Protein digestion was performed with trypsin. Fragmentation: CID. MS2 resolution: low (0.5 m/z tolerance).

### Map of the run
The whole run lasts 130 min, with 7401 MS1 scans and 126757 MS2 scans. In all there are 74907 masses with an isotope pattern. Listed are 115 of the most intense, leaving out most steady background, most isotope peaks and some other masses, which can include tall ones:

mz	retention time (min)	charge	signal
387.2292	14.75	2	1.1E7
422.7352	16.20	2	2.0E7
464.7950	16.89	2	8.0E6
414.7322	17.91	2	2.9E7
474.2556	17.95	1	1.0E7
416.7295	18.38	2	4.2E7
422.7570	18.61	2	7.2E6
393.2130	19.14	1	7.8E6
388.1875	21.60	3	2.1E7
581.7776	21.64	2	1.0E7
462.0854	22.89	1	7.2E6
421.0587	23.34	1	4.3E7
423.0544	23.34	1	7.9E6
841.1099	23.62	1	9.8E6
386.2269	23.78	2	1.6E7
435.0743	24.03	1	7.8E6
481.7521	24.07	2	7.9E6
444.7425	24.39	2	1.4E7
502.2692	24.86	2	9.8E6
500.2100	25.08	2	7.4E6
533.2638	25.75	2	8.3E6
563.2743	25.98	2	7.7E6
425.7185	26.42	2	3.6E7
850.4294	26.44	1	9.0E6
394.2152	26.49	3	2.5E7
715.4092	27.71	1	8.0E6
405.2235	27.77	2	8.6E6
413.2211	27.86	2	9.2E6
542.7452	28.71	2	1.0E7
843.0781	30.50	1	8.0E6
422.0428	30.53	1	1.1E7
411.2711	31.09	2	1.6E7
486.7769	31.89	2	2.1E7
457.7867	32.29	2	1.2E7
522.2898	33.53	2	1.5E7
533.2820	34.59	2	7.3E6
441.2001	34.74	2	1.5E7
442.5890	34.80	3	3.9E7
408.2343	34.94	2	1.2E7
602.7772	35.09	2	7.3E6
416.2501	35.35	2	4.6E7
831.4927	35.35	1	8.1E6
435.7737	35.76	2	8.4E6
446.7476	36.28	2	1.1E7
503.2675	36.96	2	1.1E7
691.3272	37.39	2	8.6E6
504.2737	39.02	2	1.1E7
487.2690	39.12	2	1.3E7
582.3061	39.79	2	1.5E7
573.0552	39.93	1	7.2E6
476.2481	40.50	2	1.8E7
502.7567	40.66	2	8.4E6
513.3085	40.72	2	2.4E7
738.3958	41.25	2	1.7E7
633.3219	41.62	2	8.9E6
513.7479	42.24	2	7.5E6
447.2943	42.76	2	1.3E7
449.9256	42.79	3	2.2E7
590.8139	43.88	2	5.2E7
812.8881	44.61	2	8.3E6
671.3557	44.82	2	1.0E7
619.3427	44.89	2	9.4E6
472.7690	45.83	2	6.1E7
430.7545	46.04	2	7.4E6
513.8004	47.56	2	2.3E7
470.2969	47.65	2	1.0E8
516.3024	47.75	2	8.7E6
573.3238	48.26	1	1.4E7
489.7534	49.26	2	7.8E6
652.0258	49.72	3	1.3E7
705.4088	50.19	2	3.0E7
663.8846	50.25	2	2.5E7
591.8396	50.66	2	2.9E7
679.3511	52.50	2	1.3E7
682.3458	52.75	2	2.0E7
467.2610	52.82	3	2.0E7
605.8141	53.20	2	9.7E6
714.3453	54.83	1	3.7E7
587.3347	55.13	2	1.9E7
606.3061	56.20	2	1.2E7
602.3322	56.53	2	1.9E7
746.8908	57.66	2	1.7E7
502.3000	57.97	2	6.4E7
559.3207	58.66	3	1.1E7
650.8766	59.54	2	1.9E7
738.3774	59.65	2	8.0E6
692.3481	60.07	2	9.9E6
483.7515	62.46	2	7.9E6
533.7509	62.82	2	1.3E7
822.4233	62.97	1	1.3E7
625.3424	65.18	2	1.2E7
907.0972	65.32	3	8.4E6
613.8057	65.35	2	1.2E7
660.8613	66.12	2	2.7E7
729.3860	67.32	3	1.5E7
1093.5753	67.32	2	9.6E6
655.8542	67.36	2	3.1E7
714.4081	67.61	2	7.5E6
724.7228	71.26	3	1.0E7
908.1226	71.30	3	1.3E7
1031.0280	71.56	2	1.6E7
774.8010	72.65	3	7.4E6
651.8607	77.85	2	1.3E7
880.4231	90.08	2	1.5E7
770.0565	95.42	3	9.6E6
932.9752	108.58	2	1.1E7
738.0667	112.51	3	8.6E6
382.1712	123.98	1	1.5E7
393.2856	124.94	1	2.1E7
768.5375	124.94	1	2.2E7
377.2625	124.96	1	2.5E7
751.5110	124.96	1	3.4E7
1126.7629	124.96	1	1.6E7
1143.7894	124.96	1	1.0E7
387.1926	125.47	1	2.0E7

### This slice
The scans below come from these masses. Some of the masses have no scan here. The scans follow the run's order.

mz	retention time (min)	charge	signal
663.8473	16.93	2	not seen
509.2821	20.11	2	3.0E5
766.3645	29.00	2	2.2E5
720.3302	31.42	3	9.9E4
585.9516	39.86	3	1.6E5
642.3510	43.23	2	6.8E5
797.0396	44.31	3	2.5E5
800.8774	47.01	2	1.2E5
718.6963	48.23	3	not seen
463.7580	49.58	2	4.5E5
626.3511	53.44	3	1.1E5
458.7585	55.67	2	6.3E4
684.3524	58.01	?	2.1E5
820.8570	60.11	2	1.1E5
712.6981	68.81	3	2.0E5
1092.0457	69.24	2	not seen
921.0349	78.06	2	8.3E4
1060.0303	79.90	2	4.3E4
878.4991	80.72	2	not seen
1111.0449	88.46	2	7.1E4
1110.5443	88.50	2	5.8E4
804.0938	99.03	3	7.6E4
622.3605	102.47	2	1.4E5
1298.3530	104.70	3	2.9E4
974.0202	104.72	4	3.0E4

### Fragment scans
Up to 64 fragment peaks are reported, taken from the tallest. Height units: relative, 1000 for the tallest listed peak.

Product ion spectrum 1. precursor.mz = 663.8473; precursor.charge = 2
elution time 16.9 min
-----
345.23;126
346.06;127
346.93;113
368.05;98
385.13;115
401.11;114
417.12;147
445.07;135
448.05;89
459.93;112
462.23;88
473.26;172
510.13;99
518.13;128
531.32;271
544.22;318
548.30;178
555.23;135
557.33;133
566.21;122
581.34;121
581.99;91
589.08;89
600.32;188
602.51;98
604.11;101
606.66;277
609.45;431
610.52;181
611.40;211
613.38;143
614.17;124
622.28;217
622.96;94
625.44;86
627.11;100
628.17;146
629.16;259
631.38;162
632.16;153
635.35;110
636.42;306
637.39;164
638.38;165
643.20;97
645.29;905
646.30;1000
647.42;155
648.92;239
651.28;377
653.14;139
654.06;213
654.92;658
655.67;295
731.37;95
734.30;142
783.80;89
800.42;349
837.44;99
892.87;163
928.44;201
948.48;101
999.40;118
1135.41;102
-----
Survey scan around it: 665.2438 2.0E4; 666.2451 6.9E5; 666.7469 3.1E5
Fragment annotation: 345.23 = y3 +VAR, 473.26 = y4 +Q, 544.22 = y5 +A, 800.42 = y7 +QQ, 928.44 = y8 +Q, 999.40 = y9 +A, 557.33 = y10++ +N, 510.13 = b5-NH3, 654.92 = parent-H2O++
Best hit: VNNAQQQAQVAR 99%

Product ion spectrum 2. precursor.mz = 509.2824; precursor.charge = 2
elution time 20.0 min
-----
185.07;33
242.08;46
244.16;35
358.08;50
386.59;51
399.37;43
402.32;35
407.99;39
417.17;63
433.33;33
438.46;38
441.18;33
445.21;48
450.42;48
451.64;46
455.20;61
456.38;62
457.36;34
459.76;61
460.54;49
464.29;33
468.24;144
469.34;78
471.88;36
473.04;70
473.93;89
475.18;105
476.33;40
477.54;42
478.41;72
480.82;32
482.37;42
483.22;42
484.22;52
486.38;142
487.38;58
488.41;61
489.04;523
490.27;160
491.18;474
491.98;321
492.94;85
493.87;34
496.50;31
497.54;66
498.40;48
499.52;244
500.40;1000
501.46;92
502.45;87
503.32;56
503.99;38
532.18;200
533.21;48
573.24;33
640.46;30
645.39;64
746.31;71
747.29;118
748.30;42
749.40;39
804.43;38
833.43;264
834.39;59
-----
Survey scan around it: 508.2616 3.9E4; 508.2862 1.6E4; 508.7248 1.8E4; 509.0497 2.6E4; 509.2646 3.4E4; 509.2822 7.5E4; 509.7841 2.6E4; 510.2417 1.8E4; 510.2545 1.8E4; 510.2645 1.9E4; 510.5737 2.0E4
Fragment annotation: 358.08 = y3 +NPK, 445.21 = y4 +S, 532.18 = y5 +S, 645.39 = y6 +I, 833.43 = y8 +ST, 185.07 = b2 +LA, 486.38 = b5 +STI, 573.24 = b6 +S, 468.24 = b5-H2O, 500.40 = parent-H2O++, 487.38 = b5 isotope, 533.21 = y5 isotope, 834.39 = y8 isotope
Best hit: LASTISSNPK 99%

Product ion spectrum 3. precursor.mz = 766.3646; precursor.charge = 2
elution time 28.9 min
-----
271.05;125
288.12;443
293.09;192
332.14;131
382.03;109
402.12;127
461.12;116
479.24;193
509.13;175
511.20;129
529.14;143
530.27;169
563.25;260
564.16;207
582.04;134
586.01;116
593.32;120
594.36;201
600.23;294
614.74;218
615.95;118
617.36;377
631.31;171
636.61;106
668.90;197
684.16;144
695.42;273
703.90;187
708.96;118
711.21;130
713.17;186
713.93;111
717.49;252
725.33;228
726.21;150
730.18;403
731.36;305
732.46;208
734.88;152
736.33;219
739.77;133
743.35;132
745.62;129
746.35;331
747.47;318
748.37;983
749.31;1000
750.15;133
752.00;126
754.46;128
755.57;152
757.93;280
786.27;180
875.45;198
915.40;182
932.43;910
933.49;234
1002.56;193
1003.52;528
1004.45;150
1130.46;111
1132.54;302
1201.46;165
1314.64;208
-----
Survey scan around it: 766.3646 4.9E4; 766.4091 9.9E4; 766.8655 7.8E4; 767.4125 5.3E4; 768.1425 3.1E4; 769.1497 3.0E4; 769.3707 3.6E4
Fragment annotation: 402.12 = y4, 530.27 = y6 +GA, 617.36 = y7 +S, 746.35 = y8 +E, 875.45 = y9 +E, 932.43 = y10 +G, 1003.52 = y11 +A, 1132.54 = y12 +E, 631.31 = y13++ +E, 695.42 = y15++ +AG, 271.05 = b4, 529.14 = b6 +EE, 600.23 = b7 +A, 786.27 = b9 +GE, 915.40 = b10 +E, 1130.46 = b13 +SGA, 1201.46 = b14 +A, 1314.64 = b15 +L, 511.20 = b6-H2O, 933.49 = y10 isotope, 1004.45 = y11 isotope
Best hit: AAAGEEAGEESGAALAK 99%

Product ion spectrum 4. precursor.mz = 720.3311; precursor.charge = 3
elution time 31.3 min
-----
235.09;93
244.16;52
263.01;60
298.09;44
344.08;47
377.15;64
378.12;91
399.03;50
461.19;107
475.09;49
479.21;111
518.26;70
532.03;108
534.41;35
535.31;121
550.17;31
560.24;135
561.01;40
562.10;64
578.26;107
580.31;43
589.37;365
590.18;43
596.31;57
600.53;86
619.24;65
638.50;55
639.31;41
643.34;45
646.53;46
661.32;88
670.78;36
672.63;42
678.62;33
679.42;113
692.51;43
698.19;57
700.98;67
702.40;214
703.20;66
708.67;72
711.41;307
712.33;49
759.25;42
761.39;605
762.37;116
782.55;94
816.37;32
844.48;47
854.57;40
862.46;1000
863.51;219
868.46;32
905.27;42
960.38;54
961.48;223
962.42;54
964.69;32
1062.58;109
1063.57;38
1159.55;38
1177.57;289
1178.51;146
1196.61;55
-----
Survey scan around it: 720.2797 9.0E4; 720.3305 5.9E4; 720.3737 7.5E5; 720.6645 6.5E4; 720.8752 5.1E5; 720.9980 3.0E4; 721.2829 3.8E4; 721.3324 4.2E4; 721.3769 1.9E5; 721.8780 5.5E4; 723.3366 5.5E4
Fragment annotation: 596.31 = y6, 759.25 = y7 +Y, 816.37 = y8 +G, 960.38 = y10 +GS, 646.53 = y13++ +PAY, 868.46 = b7, 600.53 = b10++ +PAY, 700.98 = b13++ +GSG, 782.55 = b14++ +Y, 854.57 = b16++ +GS, 964.69 = b18++ +GY, 377.15 = y3-H2O, 378.12 = y3-NH3, 578.26 = y6-H2O, 1177.57 = y12-NH3, 1178.51 = y12-NH3 isotope
Best hit: KPQQQEEPAYGSGYGSGYGR 90%

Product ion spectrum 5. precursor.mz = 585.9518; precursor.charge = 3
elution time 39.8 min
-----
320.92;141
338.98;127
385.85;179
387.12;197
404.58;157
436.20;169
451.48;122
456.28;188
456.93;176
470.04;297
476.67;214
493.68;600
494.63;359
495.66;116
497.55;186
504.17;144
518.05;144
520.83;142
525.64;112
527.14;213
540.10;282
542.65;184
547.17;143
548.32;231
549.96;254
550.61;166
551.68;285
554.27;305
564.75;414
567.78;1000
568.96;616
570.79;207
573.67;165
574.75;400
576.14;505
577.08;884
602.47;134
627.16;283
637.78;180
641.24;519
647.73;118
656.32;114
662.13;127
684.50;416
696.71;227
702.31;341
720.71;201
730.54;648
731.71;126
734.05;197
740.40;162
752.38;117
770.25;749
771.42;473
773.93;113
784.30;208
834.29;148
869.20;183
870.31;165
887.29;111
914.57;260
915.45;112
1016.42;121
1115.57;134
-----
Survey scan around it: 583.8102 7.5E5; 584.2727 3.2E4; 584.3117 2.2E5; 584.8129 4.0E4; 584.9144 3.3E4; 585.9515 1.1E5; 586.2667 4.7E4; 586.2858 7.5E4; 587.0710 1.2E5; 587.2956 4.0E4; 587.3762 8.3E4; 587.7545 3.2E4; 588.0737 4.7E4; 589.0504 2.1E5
Fragment annotation: 504.17 = y4, 641.24 = y5 +H, 740.40 = y6 +V, 887.29 = y7 +F, 493.68 = y8++ +V, 551.68 = y9++ +D, 554.27 = b6, 770.25 = b8 +TD, 385.85 = b8++, 1016.42 = b10 +VF, 1115.57 = b11 +V, 684.50 = b13++ +HD, 734.05 = b14++ +V, 771.42 = b8 isotope
Best hit: RPGDGATDVFVHDVDR 99%

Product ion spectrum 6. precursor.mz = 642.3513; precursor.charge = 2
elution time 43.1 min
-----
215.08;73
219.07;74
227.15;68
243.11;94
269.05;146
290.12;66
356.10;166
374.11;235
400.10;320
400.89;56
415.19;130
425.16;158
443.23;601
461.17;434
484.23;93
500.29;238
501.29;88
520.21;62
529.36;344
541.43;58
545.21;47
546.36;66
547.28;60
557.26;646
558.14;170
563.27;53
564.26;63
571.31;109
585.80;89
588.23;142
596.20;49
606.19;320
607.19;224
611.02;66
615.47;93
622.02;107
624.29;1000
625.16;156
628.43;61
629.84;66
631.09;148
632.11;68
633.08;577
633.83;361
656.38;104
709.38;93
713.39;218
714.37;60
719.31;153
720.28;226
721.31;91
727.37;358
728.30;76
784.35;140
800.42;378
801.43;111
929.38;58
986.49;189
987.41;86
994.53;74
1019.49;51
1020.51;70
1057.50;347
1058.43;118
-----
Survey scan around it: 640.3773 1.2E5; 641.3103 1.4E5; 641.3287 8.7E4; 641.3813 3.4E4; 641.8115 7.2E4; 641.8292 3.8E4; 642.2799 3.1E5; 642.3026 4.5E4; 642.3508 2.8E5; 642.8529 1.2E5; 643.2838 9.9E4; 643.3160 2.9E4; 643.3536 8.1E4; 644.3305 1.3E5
Fragment annotation: 290.12 = y2 +DR, 500.29 = y4 +PI, 557.26 = y5 +G, 656.38 = y6 +V, 713.39 = y7 +G, 800.42 = y8 +S, 929.38 = y9 +E, 986.49 = y10 +G, 1057.50 = y11 +A, 529.36 = y11++, 585.80 = y12++ +L, 227.15 = b2 +LL, 484.23 = b5 +AGE, 571.31 = b6 +S, 628.43 = b7 +G, 727.37 = b8 +V, 784.35 = b9 +G, 994.53 = b11 +PI, 520.21 = y11-H2O++, 709.38 = b8-H2O, 633.08 = parent-H2O++, 501.29 = y4 isotope, 558.14 = y5 isotope, 714.37 = y7 isotope, 728.30 = b8 isotope, 801.43 = y8 isotope, 987.41 = y10 isotope, 1058.43 = y11 isotope
Best hit: LLAGESGVGPIDR 99%

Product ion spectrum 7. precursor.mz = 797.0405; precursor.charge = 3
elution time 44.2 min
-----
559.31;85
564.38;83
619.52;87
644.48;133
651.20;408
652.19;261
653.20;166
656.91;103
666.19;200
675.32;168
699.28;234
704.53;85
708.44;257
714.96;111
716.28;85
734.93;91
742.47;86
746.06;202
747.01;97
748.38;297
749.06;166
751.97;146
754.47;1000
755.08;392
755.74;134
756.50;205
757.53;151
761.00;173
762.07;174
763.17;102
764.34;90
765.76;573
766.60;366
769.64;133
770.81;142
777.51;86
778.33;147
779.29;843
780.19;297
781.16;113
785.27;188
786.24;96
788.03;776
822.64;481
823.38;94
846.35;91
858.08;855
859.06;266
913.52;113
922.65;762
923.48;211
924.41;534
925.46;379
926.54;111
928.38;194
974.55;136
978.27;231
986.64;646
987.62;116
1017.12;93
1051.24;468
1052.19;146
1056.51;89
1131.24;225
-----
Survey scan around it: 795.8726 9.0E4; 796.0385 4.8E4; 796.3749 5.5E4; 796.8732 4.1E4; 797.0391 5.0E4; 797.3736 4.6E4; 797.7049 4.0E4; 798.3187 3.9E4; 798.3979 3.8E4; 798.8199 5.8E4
Fragment annotation: 644.48 = y10++, 708.44 = y11++ +Q, 765.76 = y12++ +D, 822.64 = y13++ +L, 858.08 = y14++ +A, 922.65 = y15++ +E, 986.64 = y16++ +Q, 1051.24 = y17++ +E, 1131.24 = y18++ +C[+57.0215], 754.47 = y18+++, 675.32 = b6, 974.55 = b16++ or b9
Best hit: GAC[+57.0215]EQEALDQC[+57.0215]C[+57.0215]QQLRPVVK 99%

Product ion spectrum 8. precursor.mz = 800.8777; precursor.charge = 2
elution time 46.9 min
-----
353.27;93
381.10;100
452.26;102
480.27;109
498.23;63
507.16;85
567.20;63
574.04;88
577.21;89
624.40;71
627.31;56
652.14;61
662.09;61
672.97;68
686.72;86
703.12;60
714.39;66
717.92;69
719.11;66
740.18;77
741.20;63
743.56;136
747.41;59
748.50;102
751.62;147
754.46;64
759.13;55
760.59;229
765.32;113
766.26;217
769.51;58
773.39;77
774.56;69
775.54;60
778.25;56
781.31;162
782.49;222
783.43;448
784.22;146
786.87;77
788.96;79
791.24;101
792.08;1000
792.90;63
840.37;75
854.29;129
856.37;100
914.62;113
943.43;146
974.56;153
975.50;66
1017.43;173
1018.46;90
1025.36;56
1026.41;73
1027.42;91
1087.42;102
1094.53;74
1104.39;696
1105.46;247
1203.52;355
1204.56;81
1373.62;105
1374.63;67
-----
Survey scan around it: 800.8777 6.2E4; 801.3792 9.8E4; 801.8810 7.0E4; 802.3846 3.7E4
Fragment annotation: 577.21 = y5, 740.18 = y6 +Y, 854.29 = y7 +N, 1017.43 = y8 +Y, 1104.39 = y9 +S, 1203.52 = y10 +V, 1373.62 = y12 +GL, 747.41 = b7, 1087.42 = y9-NH3, 381.10 = b4-NH3, 480.27 = b5-NH3, 567.20 = b6-NH3, 792.08 = parent-H2O++, 1018.46 = y8 isotope, 1105.46 = y9 isotope, 1204.56 = y10 isotope, 1374.63 = y12 isotope
Best hit: QVGLVSYNYEEDGK 99%

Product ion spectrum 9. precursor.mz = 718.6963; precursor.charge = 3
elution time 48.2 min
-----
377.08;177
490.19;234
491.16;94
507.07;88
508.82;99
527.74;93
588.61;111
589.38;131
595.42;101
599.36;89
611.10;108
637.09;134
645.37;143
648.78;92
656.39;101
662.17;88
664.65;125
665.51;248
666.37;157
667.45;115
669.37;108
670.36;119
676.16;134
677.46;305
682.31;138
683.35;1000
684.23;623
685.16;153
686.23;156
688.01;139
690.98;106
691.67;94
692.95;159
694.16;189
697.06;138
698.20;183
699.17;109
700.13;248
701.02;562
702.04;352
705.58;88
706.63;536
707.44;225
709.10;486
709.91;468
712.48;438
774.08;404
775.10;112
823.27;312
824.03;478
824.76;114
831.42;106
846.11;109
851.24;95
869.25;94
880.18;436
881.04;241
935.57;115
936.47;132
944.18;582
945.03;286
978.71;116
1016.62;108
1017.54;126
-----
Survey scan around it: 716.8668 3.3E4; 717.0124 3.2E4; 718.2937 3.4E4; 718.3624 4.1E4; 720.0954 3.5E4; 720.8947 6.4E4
Fragment annotation: 1016.62 = y9, 508.82 = y9++, 645.37 = y11++ +LC[+57.0215], 774.08 = y13++ +EQ, 823.27 = y14++ +V, 880.18 = y15++ +I, 944.18 = y16++ +Q, 490.19 = b4-H2O, 377.08 = y3 or b3-H2O, 712.48 = parent-H2O+++, 491.16 = b4-H2O isotope
Best hit: EHQIVEQLC[+57.0215]PGLKDEVMK with an M+1 precursor 99%

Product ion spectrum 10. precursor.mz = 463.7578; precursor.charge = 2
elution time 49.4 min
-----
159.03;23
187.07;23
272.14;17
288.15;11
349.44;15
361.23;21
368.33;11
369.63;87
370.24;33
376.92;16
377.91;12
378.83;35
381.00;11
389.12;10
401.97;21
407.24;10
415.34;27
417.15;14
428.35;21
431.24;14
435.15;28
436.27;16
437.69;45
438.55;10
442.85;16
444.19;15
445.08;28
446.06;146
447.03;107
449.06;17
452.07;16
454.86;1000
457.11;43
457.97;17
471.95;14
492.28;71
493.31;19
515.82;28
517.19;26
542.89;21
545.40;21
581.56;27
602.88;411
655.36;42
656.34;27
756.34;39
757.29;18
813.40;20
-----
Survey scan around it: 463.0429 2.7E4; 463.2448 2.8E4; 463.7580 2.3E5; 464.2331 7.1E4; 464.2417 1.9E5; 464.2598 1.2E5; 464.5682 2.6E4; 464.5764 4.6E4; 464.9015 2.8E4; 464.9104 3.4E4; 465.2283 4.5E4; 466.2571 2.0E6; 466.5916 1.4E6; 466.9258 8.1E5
Fragment annotation: 655.36 = y5, 756.34 = y6 +T, 378.83 = y6++, 813.40 = y7 +G, 369.63 = y6-H2O++, 454.86 = parent-H2O++, 757.29 = y6 isotope
Best hit: LGTYGFLR 99%

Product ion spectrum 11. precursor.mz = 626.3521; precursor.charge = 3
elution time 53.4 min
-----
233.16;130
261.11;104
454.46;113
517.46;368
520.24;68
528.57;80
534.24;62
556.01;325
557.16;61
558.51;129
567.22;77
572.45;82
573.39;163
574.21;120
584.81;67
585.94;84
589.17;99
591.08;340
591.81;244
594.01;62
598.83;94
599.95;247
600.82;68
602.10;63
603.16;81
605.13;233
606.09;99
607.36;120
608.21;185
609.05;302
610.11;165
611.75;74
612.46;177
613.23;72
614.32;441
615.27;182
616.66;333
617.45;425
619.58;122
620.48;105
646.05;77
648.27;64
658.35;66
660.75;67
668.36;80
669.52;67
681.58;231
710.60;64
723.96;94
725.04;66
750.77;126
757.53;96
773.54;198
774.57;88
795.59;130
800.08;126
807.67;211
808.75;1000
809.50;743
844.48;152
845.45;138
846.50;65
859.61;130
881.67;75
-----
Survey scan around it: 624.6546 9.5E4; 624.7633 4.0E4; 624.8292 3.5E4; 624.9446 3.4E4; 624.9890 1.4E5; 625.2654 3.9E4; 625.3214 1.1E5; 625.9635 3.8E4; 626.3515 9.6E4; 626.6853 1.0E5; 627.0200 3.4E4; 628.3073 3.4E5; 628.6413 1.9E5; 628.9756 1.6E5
Fragment annotation: 658.35 = y6, 517.46 = y9++ +PYD, 723.96 = y13++, 261.11 = b2 +FL, 844.48 = b8, 660.75 = b12++, 233.16 = a2, 773.54 = y7 or y14++, 808.75 = y15++ or b15-H2O++
Best hit: FLAVKPSTPYDTTVLPK 60%

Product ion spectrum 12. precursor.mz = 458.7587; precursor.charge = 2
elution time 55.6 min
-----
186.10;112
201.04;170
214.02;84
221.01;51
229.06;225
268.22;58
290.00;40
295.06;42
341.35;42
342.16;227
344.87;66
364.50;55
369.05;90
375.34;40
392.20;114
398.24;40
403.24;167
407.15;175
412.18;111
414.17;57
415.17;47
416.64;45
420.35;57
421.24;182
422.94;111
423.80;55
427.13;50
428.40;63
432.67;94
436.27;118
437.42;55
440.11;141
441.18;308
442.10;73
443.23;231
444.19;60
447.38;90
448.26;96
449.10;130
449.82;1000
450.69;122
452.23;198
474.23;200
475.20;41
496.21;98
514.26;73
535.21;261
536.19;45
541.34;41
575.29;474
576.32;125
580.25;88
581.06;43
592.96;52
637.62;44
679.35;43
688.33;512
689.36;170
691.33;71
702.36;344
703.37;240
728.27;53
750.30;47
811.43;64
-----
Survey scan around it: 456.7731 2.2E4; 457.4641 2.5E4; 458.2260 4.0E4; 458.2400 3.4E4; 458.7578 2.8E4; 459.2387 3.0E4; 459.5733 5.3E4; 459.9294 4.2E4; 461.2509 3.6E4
Fragment annotation: 290.00 = y2 +DR, 403.24 = y3 +I, 474.23 = y4 +A, 575.29 = y5 +T, 688.33 = y6 +L, 229.06 = b2 +DL, 342.16 = b3 +L, 443.23 = b4 +T, 514.26 = b5 +A, 496.21 = b5-H2O, 201.04 = a2, 449.82 = parent-H2O++, 444.19 = b4 isotope, 475.20 = y4 isotope, 576.32 = y5 isotope, 689.36 = y6 isotope
Best hit: DLLTAIDR 98%

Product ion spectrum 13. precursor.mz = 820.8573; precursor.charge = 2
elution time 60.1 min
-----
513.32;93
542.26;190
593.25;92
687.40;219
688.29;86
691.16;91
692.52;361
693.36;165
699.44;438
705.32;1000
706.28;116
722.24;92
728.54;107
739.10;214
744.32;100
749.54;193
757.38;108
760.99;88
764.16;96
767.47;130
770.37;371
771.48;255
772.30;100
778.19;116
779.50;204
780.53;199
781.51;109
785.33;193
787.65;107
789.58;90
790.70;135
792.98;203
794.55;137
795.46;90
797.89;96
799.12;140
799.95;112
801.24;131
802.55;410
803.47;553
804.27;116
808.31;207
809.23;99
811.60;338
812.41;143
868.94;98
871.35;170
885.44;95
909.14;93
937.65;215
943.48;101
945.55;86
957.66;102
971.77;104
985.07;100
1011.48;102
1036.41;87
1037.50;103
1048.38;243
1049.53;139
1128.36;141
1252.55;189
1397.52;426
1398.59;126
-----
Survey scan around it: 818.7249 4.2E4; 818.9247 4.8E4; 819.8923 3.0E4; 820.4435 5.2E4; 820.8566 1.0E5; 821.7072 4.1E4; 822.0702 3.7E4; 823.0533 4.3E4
Fragment annotation: 513.32 = y5, 770.37 = y7 +PC[+57.0215], 885.44 = y8 +D, 1048.38 = y9 +Y, 1252.55 = y11 +GF, 692.52 = y12++ +M, 593.25 = b6, 871.35 = b8 +YD, 1128.36 = b10 +PC[+57.0215], 1397.52 = b13 +PGD, 811.60 = parent-H2O++, 1049.53 = y9 isotope, 1398.59 = b13 isotope
Best hit: SGIMGFYDPC[+57.0215]PGDPK 99%

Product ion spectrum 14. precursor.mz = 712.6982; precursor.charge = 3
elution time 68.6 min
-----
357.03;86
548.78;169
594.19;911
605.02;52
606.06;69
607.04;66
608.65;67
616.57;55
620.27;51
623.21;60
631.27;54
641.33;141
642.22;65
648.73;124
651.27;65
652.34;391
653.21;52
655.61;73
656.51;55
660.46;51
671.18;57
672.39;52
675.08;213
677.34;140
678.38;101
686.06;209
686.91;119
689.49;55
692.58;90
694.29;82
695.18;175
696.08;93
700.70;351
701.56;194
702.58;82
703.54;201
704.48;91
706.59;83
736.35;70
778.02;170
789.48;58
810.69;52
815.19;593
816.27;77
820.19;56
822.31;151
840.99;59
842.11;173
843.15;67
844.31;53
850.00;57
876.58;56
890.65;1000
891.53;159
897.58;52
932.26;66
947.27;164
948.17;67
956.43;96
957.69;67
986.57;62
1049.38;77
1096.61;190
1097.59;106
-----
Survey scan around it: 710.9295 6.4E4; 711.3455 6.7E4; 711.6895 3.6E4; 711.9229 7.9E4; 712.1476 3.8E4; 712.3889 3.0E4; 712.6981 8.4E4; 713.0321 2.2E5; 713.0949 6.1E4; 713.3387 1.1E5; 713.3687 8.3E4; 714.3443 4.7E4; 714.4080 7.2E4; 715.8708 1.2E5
Fragment annotation: 956.43 = y8, 778.02 = y14++, 842.11 = y16++ +GA, 890.65 = y17++ +P, 594.19 = y17+++, 947.27 = y18++ +L, 357.03 = b3 +QDL, 695.18 = b7, 641.33 = b13++, 677.34 = b7-H2O, 696.08 = b7 isotope
Best hit: QDLPGALDDAAITESLELHK 90%

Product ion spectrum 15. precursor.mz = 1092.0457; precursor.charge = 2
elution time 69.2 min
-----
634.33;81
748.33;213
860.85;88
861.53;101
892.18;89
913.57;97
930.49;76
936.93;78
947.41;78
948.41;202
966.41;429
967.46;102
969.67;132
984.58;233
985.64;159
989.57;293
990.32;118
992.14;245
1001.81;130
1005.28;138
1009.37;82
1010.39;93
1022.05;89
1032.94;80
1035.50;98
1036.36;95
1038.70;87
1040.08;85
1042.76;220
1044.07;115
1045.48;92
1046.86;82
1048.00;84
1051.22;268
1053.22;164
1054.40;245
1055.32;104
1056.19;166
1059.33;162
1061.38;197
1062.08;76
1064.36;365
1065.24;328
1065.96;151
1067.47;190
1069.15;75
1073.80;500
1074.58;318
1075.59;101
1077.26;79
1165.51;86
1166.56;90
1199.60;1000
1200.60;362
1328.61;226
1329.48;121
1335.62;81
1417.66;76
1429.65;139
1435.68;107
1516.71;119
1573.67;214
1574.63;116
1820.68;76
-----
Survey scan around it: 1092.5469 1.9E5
Fragment annotation: 634.33 = y6, 748.33 = y7 +N, 861.53 = y8 +L, 1199.60 = y11 +PQL, 1328.61 = y12 +E, 1429.65 = y13 +T, 1516.71 = y14 +S, 1573.67 = y15 +G, 860.85 = y16++ +F, 992.14 = y18++ +YV, 984.58 = b9, 1435.68 = b13, 1820.68 = b17, 966.41 = b9-H2O, 1417.66 = b13-H2O, 967.46 = b9-H2O isotope, 985.64 = b9 isotope, 1200.60 = y11 isotope, 1329.48 = y12 isotope, 1574.63 = y15 isotope
Best hit: TVYVFGSTEPQLLNVDGESK 90%; else TVYVFGSTEPQLLDVNGESK 5%

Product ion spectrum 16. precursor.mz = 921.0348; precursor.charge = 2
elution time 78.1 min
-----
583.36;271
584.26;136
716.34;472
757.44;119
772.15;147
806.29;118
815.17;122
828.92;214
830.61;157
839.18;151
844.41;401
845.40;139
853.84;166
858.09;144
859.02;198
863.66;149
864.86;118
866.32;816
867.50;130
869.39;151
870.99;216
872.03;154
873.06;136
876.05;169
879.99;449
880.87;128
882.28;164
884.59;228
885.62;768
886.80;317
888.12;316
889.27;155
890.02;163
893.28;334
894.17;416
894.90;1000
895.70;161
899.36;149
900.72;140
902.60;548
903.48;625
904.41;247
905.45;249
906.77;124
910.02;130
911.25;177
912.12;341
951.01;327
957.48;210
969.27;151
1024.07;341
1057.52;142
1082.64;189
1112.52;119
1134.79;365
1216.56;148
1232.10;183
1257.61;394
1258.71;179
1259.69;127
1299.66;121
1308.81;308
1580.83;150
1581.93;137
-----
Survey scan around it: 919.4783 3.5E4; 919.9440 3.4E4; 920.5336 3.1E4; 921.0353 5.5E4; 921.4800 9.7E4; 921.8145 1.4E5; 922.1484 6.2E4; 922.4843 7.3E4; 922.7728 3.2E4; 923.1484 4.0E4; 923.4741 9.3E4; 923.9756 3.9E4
Fragment annotation: 583.36 = y5, 885.62 = y8 +SSQ, 772.15 = y14++, 1257.61 = b12, 1580.83 = b15 +PLI, 1112.52 = y10 or b11-NH3, 584.26 = y5 isotope, 886.80 = y8 isotope, 1258.71 = b12 isotope, 1581.93 = b15 isotope
Best hit: ALILGMENLSSQPLILK with an M+1 precursor 50%

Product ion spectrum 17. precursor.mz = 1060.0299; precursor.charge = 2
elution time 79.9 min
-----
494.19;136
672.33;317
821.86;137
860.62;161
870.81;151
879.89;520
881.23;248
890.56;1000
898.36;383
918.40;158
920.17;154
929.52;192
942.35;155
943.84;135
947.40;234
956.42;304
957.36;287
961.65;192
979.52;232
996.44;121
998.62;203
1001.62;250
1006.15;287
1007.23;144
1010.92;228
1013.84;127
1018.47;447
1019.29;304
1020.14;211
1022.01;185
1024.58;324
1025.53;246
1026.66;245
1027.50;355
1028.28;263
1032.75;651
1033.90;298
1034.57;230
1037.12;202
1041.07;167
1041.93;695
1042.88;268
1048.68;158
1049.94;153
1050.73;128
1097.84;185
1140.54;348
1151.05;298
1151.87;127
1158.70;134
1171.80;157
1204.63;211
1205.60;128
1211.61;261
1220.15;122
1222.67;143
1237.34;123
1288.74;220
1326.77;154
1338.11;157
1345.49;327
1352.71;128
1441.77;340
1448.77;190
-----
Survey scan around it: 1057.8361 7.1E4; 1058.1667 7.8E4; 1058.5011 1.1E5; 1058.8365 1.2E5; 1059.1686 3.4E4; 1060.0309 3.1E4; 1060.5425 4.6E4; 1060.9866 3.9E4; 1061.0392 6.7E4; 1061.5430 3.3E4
Fragment annotation: 956.42 = y8, 1140.54 = y10 +AI, 1211.61 = y11 +A, 1326.77 = y12 +D, 1441.77 = y13 +D, 890.56 = y17++, 494.19 = b5, 979.52 = b10
Best hit: [-17.0265]-QDLPGALDDAAITESLELHK 90%

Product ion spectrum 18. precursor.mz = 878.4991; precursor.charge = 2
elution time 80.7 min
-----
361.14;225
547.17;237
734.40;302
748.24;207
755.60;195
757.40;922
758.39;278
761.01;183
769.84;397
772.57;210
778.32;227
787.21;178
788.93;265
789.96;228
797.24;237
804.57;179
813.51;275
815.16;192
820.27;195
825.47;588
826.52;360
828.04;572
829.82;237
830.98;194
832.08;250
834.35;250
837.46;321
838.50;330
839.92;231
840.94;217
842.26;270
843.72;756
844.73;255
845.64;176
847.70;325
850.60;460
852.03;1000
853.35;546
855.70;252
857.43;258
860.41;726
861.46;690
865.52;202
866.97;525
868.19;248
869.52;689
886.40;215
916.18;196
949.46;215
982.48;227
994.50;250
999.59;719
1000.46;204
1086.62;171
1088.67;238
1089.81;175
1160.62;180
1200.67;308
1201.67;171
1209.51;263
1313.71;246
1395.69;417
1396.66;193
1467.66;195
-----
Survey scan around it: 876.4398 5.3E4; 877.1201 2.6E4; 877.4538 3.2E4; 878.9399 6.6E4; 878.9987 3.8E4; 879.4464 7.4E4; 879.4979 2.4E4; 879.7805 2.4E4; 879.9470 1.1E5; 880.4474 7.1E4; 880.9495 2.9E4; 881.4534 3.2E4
Fragment annotation: 361.14 = y3 +ITK, 547.17 = y4 +W, 886.40 = y7 +EPL, 999.59 = y8 +L, 1086.62 = y9 +S, 1200.67 = y10 +N, 1313.71 = y11 +L, 828.04 = y14++ +EVI, 1209.51 = b11, 1395.69 = b12 +W, 757.40 = y6 or b7, 982.48 = b9-NH3 or y8-NH3, 869.52 = parent-H2O++, 1000.46 = y8 isotope, 1201.67 = y10 isotope, 1396.66 = b12 isotope
Best hit: TEVILNSLEPLWITK 99%

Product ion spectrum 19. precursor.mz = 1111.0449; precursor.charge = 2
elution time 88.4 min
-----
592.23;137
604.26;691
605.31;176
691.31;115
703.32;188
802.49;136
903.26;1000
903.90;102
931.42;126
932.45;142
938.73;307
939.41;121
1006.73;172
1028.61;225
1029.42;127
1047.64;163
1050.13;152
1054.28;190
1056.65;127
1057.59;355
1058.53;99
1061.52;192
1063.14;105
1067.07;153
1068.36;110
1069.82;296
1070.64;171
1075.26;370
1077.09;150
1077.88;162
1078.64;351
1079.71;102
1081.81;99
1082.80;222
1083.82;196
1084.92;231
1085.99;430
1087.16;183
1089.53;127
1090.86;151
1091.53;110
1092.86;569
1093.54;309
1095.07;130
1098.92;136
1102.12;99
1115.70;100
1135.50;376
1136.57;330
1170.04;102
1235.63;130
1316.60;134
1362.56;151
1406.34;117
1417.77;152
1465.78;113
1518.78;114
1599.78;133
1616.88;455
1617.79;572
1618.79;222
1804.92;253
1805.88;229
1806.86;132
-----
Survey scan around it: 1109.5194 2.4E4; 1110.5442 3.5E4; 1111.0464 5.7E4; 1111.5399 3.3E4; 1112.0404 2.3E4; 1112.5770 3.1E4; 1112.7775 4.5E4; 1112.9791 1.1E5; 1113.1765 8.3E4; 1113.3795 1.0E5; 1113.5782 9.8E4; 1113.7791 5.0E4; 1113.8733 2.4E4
Fragment annotation: 604.26 = y5, 703.32 = y6 +V, 802.49 = y7 +V, 931.42 = y8 +E, 1078.64 = y9 +F, 1135.50 = y10 +G, 1804.92 = y16, 903.26 = y16++, 938.73 = y17++ +A, 1616.88 = b16, 1061.52 = y9-NH3, 605.31 = y5 isotope, 1079.71 = y9 isotope, 1136.57 = y10 isotope, 1805.88 = y16 isotope
Best hit: DASAAPGWMVVGFEVVPC[+57.0215]SIK with an M+1 precursor 90%

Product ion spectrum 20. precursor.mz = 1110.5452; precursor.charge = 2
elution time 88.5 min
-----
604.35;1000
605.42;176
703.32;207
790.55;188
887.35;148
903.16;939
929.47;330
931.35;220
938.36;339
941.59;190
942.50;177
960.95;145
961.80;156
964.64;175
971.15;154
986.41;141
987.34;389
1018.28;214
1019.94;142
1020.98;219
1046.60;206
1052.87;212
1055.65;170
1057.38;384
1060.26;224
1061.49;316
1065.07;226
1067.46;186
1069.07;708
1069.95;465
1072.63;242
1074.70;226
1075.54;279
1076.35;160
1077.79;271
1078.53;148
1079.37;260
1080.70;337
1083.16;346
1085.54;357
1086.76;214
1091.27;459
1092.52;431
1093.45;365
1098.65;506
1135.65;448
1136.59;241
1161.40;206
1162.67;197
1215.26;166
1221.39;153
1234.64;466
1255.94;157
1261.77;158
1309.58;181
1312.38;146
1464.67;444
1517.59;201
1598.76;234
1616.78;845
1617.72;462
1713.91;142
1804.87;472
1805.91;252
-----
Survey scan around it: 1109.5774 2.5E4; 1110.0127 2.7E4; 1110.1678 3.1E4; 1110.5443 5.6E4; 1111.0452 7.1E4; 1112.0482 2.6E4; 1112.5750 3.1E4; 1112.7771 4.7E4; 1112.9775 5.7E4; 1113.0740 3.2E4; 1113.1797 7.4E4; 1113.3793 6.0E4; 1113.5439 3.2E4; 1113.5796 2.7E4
Fragment annotation: 604.35 = y5, 703.32 = y6 +V, 931.35 = y8 +EV, 1078.53 = y9 +F, 1135.65 = y10 +G, 1234.64 = y11 +V, 1464.67 = y13 +MV, 1804.87 = y16 +PGW, 903.16 = y16++, 938.36 = y17++ +A, 887.35 = b9, 986.41 = b10 +V, 1085.54 = b11 +V, 1517.59 = b15, 1616.78 = b16 +V, 1713.91 = b17 +P, 1061.49 = y9-NH3, 1067.46 = b11-H2O, 1598.76 = b16-H2O, 605.42 = y5 isotope, 1136.59 = y10 isotope, 1617.72 = b16 isotope, 1805.91 = y16 isotope
Best hit: DASAAPGWMVVGFEVVPC[+57.0215]SIK 99%

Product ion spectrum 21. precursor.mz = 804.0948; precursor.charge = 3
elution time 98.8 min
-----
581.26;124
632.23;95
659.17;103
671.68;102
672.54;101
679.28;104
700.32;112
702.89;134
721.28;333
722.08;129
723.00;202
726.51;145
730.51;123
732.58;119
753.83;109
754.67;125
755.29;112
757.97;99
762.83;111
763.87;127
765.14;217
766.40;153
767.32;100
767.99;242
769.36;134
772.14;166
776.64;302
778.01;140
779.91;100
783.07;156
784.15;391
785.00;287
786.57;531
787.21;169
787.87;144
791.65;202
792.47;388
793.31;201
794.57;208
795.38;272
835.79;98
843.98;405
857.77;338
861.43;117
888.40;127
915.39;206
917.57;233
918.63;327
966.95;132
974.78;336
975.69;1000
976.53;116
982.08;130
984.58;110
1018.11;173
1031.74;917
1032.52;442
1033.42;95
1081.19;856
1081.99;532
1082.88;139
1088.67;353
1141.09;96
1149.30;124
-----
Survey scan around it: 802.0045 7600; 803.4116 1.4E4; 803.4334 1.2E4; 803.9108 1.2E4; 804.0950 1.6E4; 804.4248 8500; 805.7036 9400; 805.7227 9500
Fragment annotation: 700.32 = y14++, 765.14 = y15++ +E, 843.98 = y17++ +AS, 917.57 = y18++ +F, 974.78 = y19++ +D, 1031.74 = y20++ +L, 1081.19 = y21++ +V, 721.28 = y21+++, 1018.11 = b20++
Best hit: TFVLDFASEGLAAGVEALKDSIR with an M+1 precursor 90%

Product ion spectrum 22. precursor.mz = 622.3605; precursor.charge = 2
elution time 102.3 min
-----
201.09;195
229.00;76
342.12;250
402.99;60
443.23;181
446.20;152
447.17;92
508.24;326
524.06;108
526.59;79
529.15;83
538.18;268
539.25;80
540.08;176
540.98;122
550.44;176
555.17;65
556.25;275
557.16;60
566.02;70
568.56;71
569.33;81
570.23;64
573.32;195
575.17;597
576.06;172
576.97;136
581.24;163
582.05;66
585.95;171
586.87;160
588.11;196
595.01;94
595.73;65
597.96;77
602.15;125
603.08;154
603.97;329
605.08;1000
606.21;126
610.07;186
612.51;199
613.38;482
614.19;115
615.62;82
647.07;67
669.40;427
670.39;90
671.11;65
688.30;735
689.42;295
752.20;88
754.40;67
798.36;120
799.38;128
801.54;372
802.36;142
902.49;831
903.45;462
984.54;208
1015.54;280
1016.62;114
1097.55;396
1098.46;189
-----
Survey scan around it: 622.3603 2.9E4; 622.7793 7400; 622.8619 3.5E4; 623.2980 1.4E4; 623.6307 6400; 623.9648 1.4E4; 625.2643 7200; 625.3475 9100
Fragment annotation: 446.20 = y4, 575.17 = y5 +E, 688.30 = y6 +L, 801.54 = y7 +L, 902.49 = y8 +T, 1015.54 = y9 +I, 508.24 = y9++, 229.00 = b2 +DL, 342.12 = b3 +I, 443.23 = b4 +T, 556.25 = b5 +L, 669.40 = b6 +L, 798.36 = b7 +E, 984.54 = b9 +DA, 1097.55 = b10 +I, 538.18 = b5-H2O, 201.09 = a2, 613.38 = parent-H2O++, 539.25 = b5-H2O isotope, 576.06 = y5 isotope, 670.39 = b6 isotope, 689.42 = y6 isotope, 802.36 = y7 isotope, 903.45 = y8 isotope, 1016.62 = y9 isotope, 1098.46 = b10 isotope
Best hit: DLITLLEDAIK 99%

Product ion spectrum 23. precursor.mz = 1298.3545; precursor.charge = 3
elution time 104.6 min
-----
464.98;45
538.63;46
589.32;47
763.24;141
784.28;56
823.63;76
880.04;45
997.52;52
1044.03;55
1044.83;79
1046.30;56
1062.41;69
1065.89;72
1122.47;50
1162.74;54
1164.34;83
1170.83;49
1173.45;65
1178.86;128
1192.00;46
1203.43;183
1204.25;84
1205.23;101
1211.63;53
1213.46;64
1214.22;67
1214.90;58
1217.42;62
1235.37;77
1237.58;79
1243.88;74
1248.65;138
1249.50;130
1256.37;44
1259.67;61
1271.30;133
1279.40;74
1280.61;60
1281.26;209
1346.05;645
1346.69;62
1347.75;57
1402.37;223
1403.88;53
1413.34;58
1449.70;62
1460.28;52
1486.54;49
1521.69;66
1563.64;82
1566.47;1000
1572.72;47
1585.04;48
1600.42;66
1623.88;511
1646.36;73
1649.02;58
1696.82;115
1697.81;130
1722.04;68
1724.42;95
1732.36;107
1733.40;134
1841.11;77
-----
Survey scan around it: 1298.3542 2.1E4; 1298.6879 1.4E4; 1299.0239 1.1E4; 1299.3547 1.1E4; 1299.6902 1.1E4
Fragment annotation: 880.04 = y18++, 1346.05 = y27++, 1402.37 = y28++ +L, 1732.36 = y34++, 763.24 = b8, 1203.43 = b12, 1486.54 = b15 +PSV, 1164.34 = b23-H2O++, 1062.41 = a11, 1696.82 = b17 or y33++
Best hit: ATDAAAFDPDDLPSVPLLLLVLPTHDAGAPPPGAAFLAR 90%

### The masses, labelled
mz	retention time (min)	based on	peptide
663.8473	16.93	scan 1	VNNAQQQAQVAR
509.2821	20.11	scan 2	LASTISSNPK
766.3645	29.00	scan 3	AAAGEEAGEESGAALAK
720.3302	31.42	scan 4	KPQQQEEPAYGSGYGSGYGR
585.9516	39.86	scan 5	RPGDGATDVFVHDVDR
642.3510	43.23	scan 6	LLAGESGVGPIDR
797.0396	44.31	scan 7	GAC[+57.0215]EQEALDQC[+57.0215]C[+57.0215]QQLRPVVK
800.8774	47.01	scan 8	QVGLVSYNYEEDGK
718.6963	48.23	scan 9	EHQIVEQLC[+57.0215]PGLKDEVMK with an M+1 precursor
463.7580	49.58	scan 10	LGTYGFLR
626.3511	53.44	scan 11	FLAVKPSTPYDTTVLPK (uncertain)
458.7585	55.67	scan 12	DLLTAIDR
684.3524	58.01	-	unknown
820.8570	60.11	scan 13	SGIMGFYDPC[+57.0215]PGDPK
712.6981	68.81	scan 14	QDLPGALDDAAITESLELHK
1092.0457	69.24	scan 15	TVYVFGSTEPQLLNVDGESK
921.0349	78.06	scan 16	ALILGMENLSSQPLILK with an M+1 precursor (uncertain)
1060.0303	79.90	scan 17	[-17.0265]-QDLPGALDDAAITESLELHK
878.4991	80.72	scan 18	TEVILNSLEPLWITK
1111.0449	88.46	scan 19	DASAAPGWMVVGFEVVPC[+57.0215]SIK with an M+1 precursor
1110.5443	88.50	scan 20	DASAAPGWMVVGFEVVPC[+57.0215]SIK
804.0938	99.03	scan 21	TFVLDFASEGLAAGVEALKDSIR with an M+1 precursor
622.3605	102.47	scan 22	DLITLLEDAIK
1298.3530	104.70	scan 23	ATDAAAFDPDDLPSVPLLLLVLPTHDAGAPPPGAAFLAR
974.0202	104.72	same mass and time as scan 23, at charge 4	ATDAAAFDPDDLPSVPLLLLVLPTHDAGAPPPGAAFLAR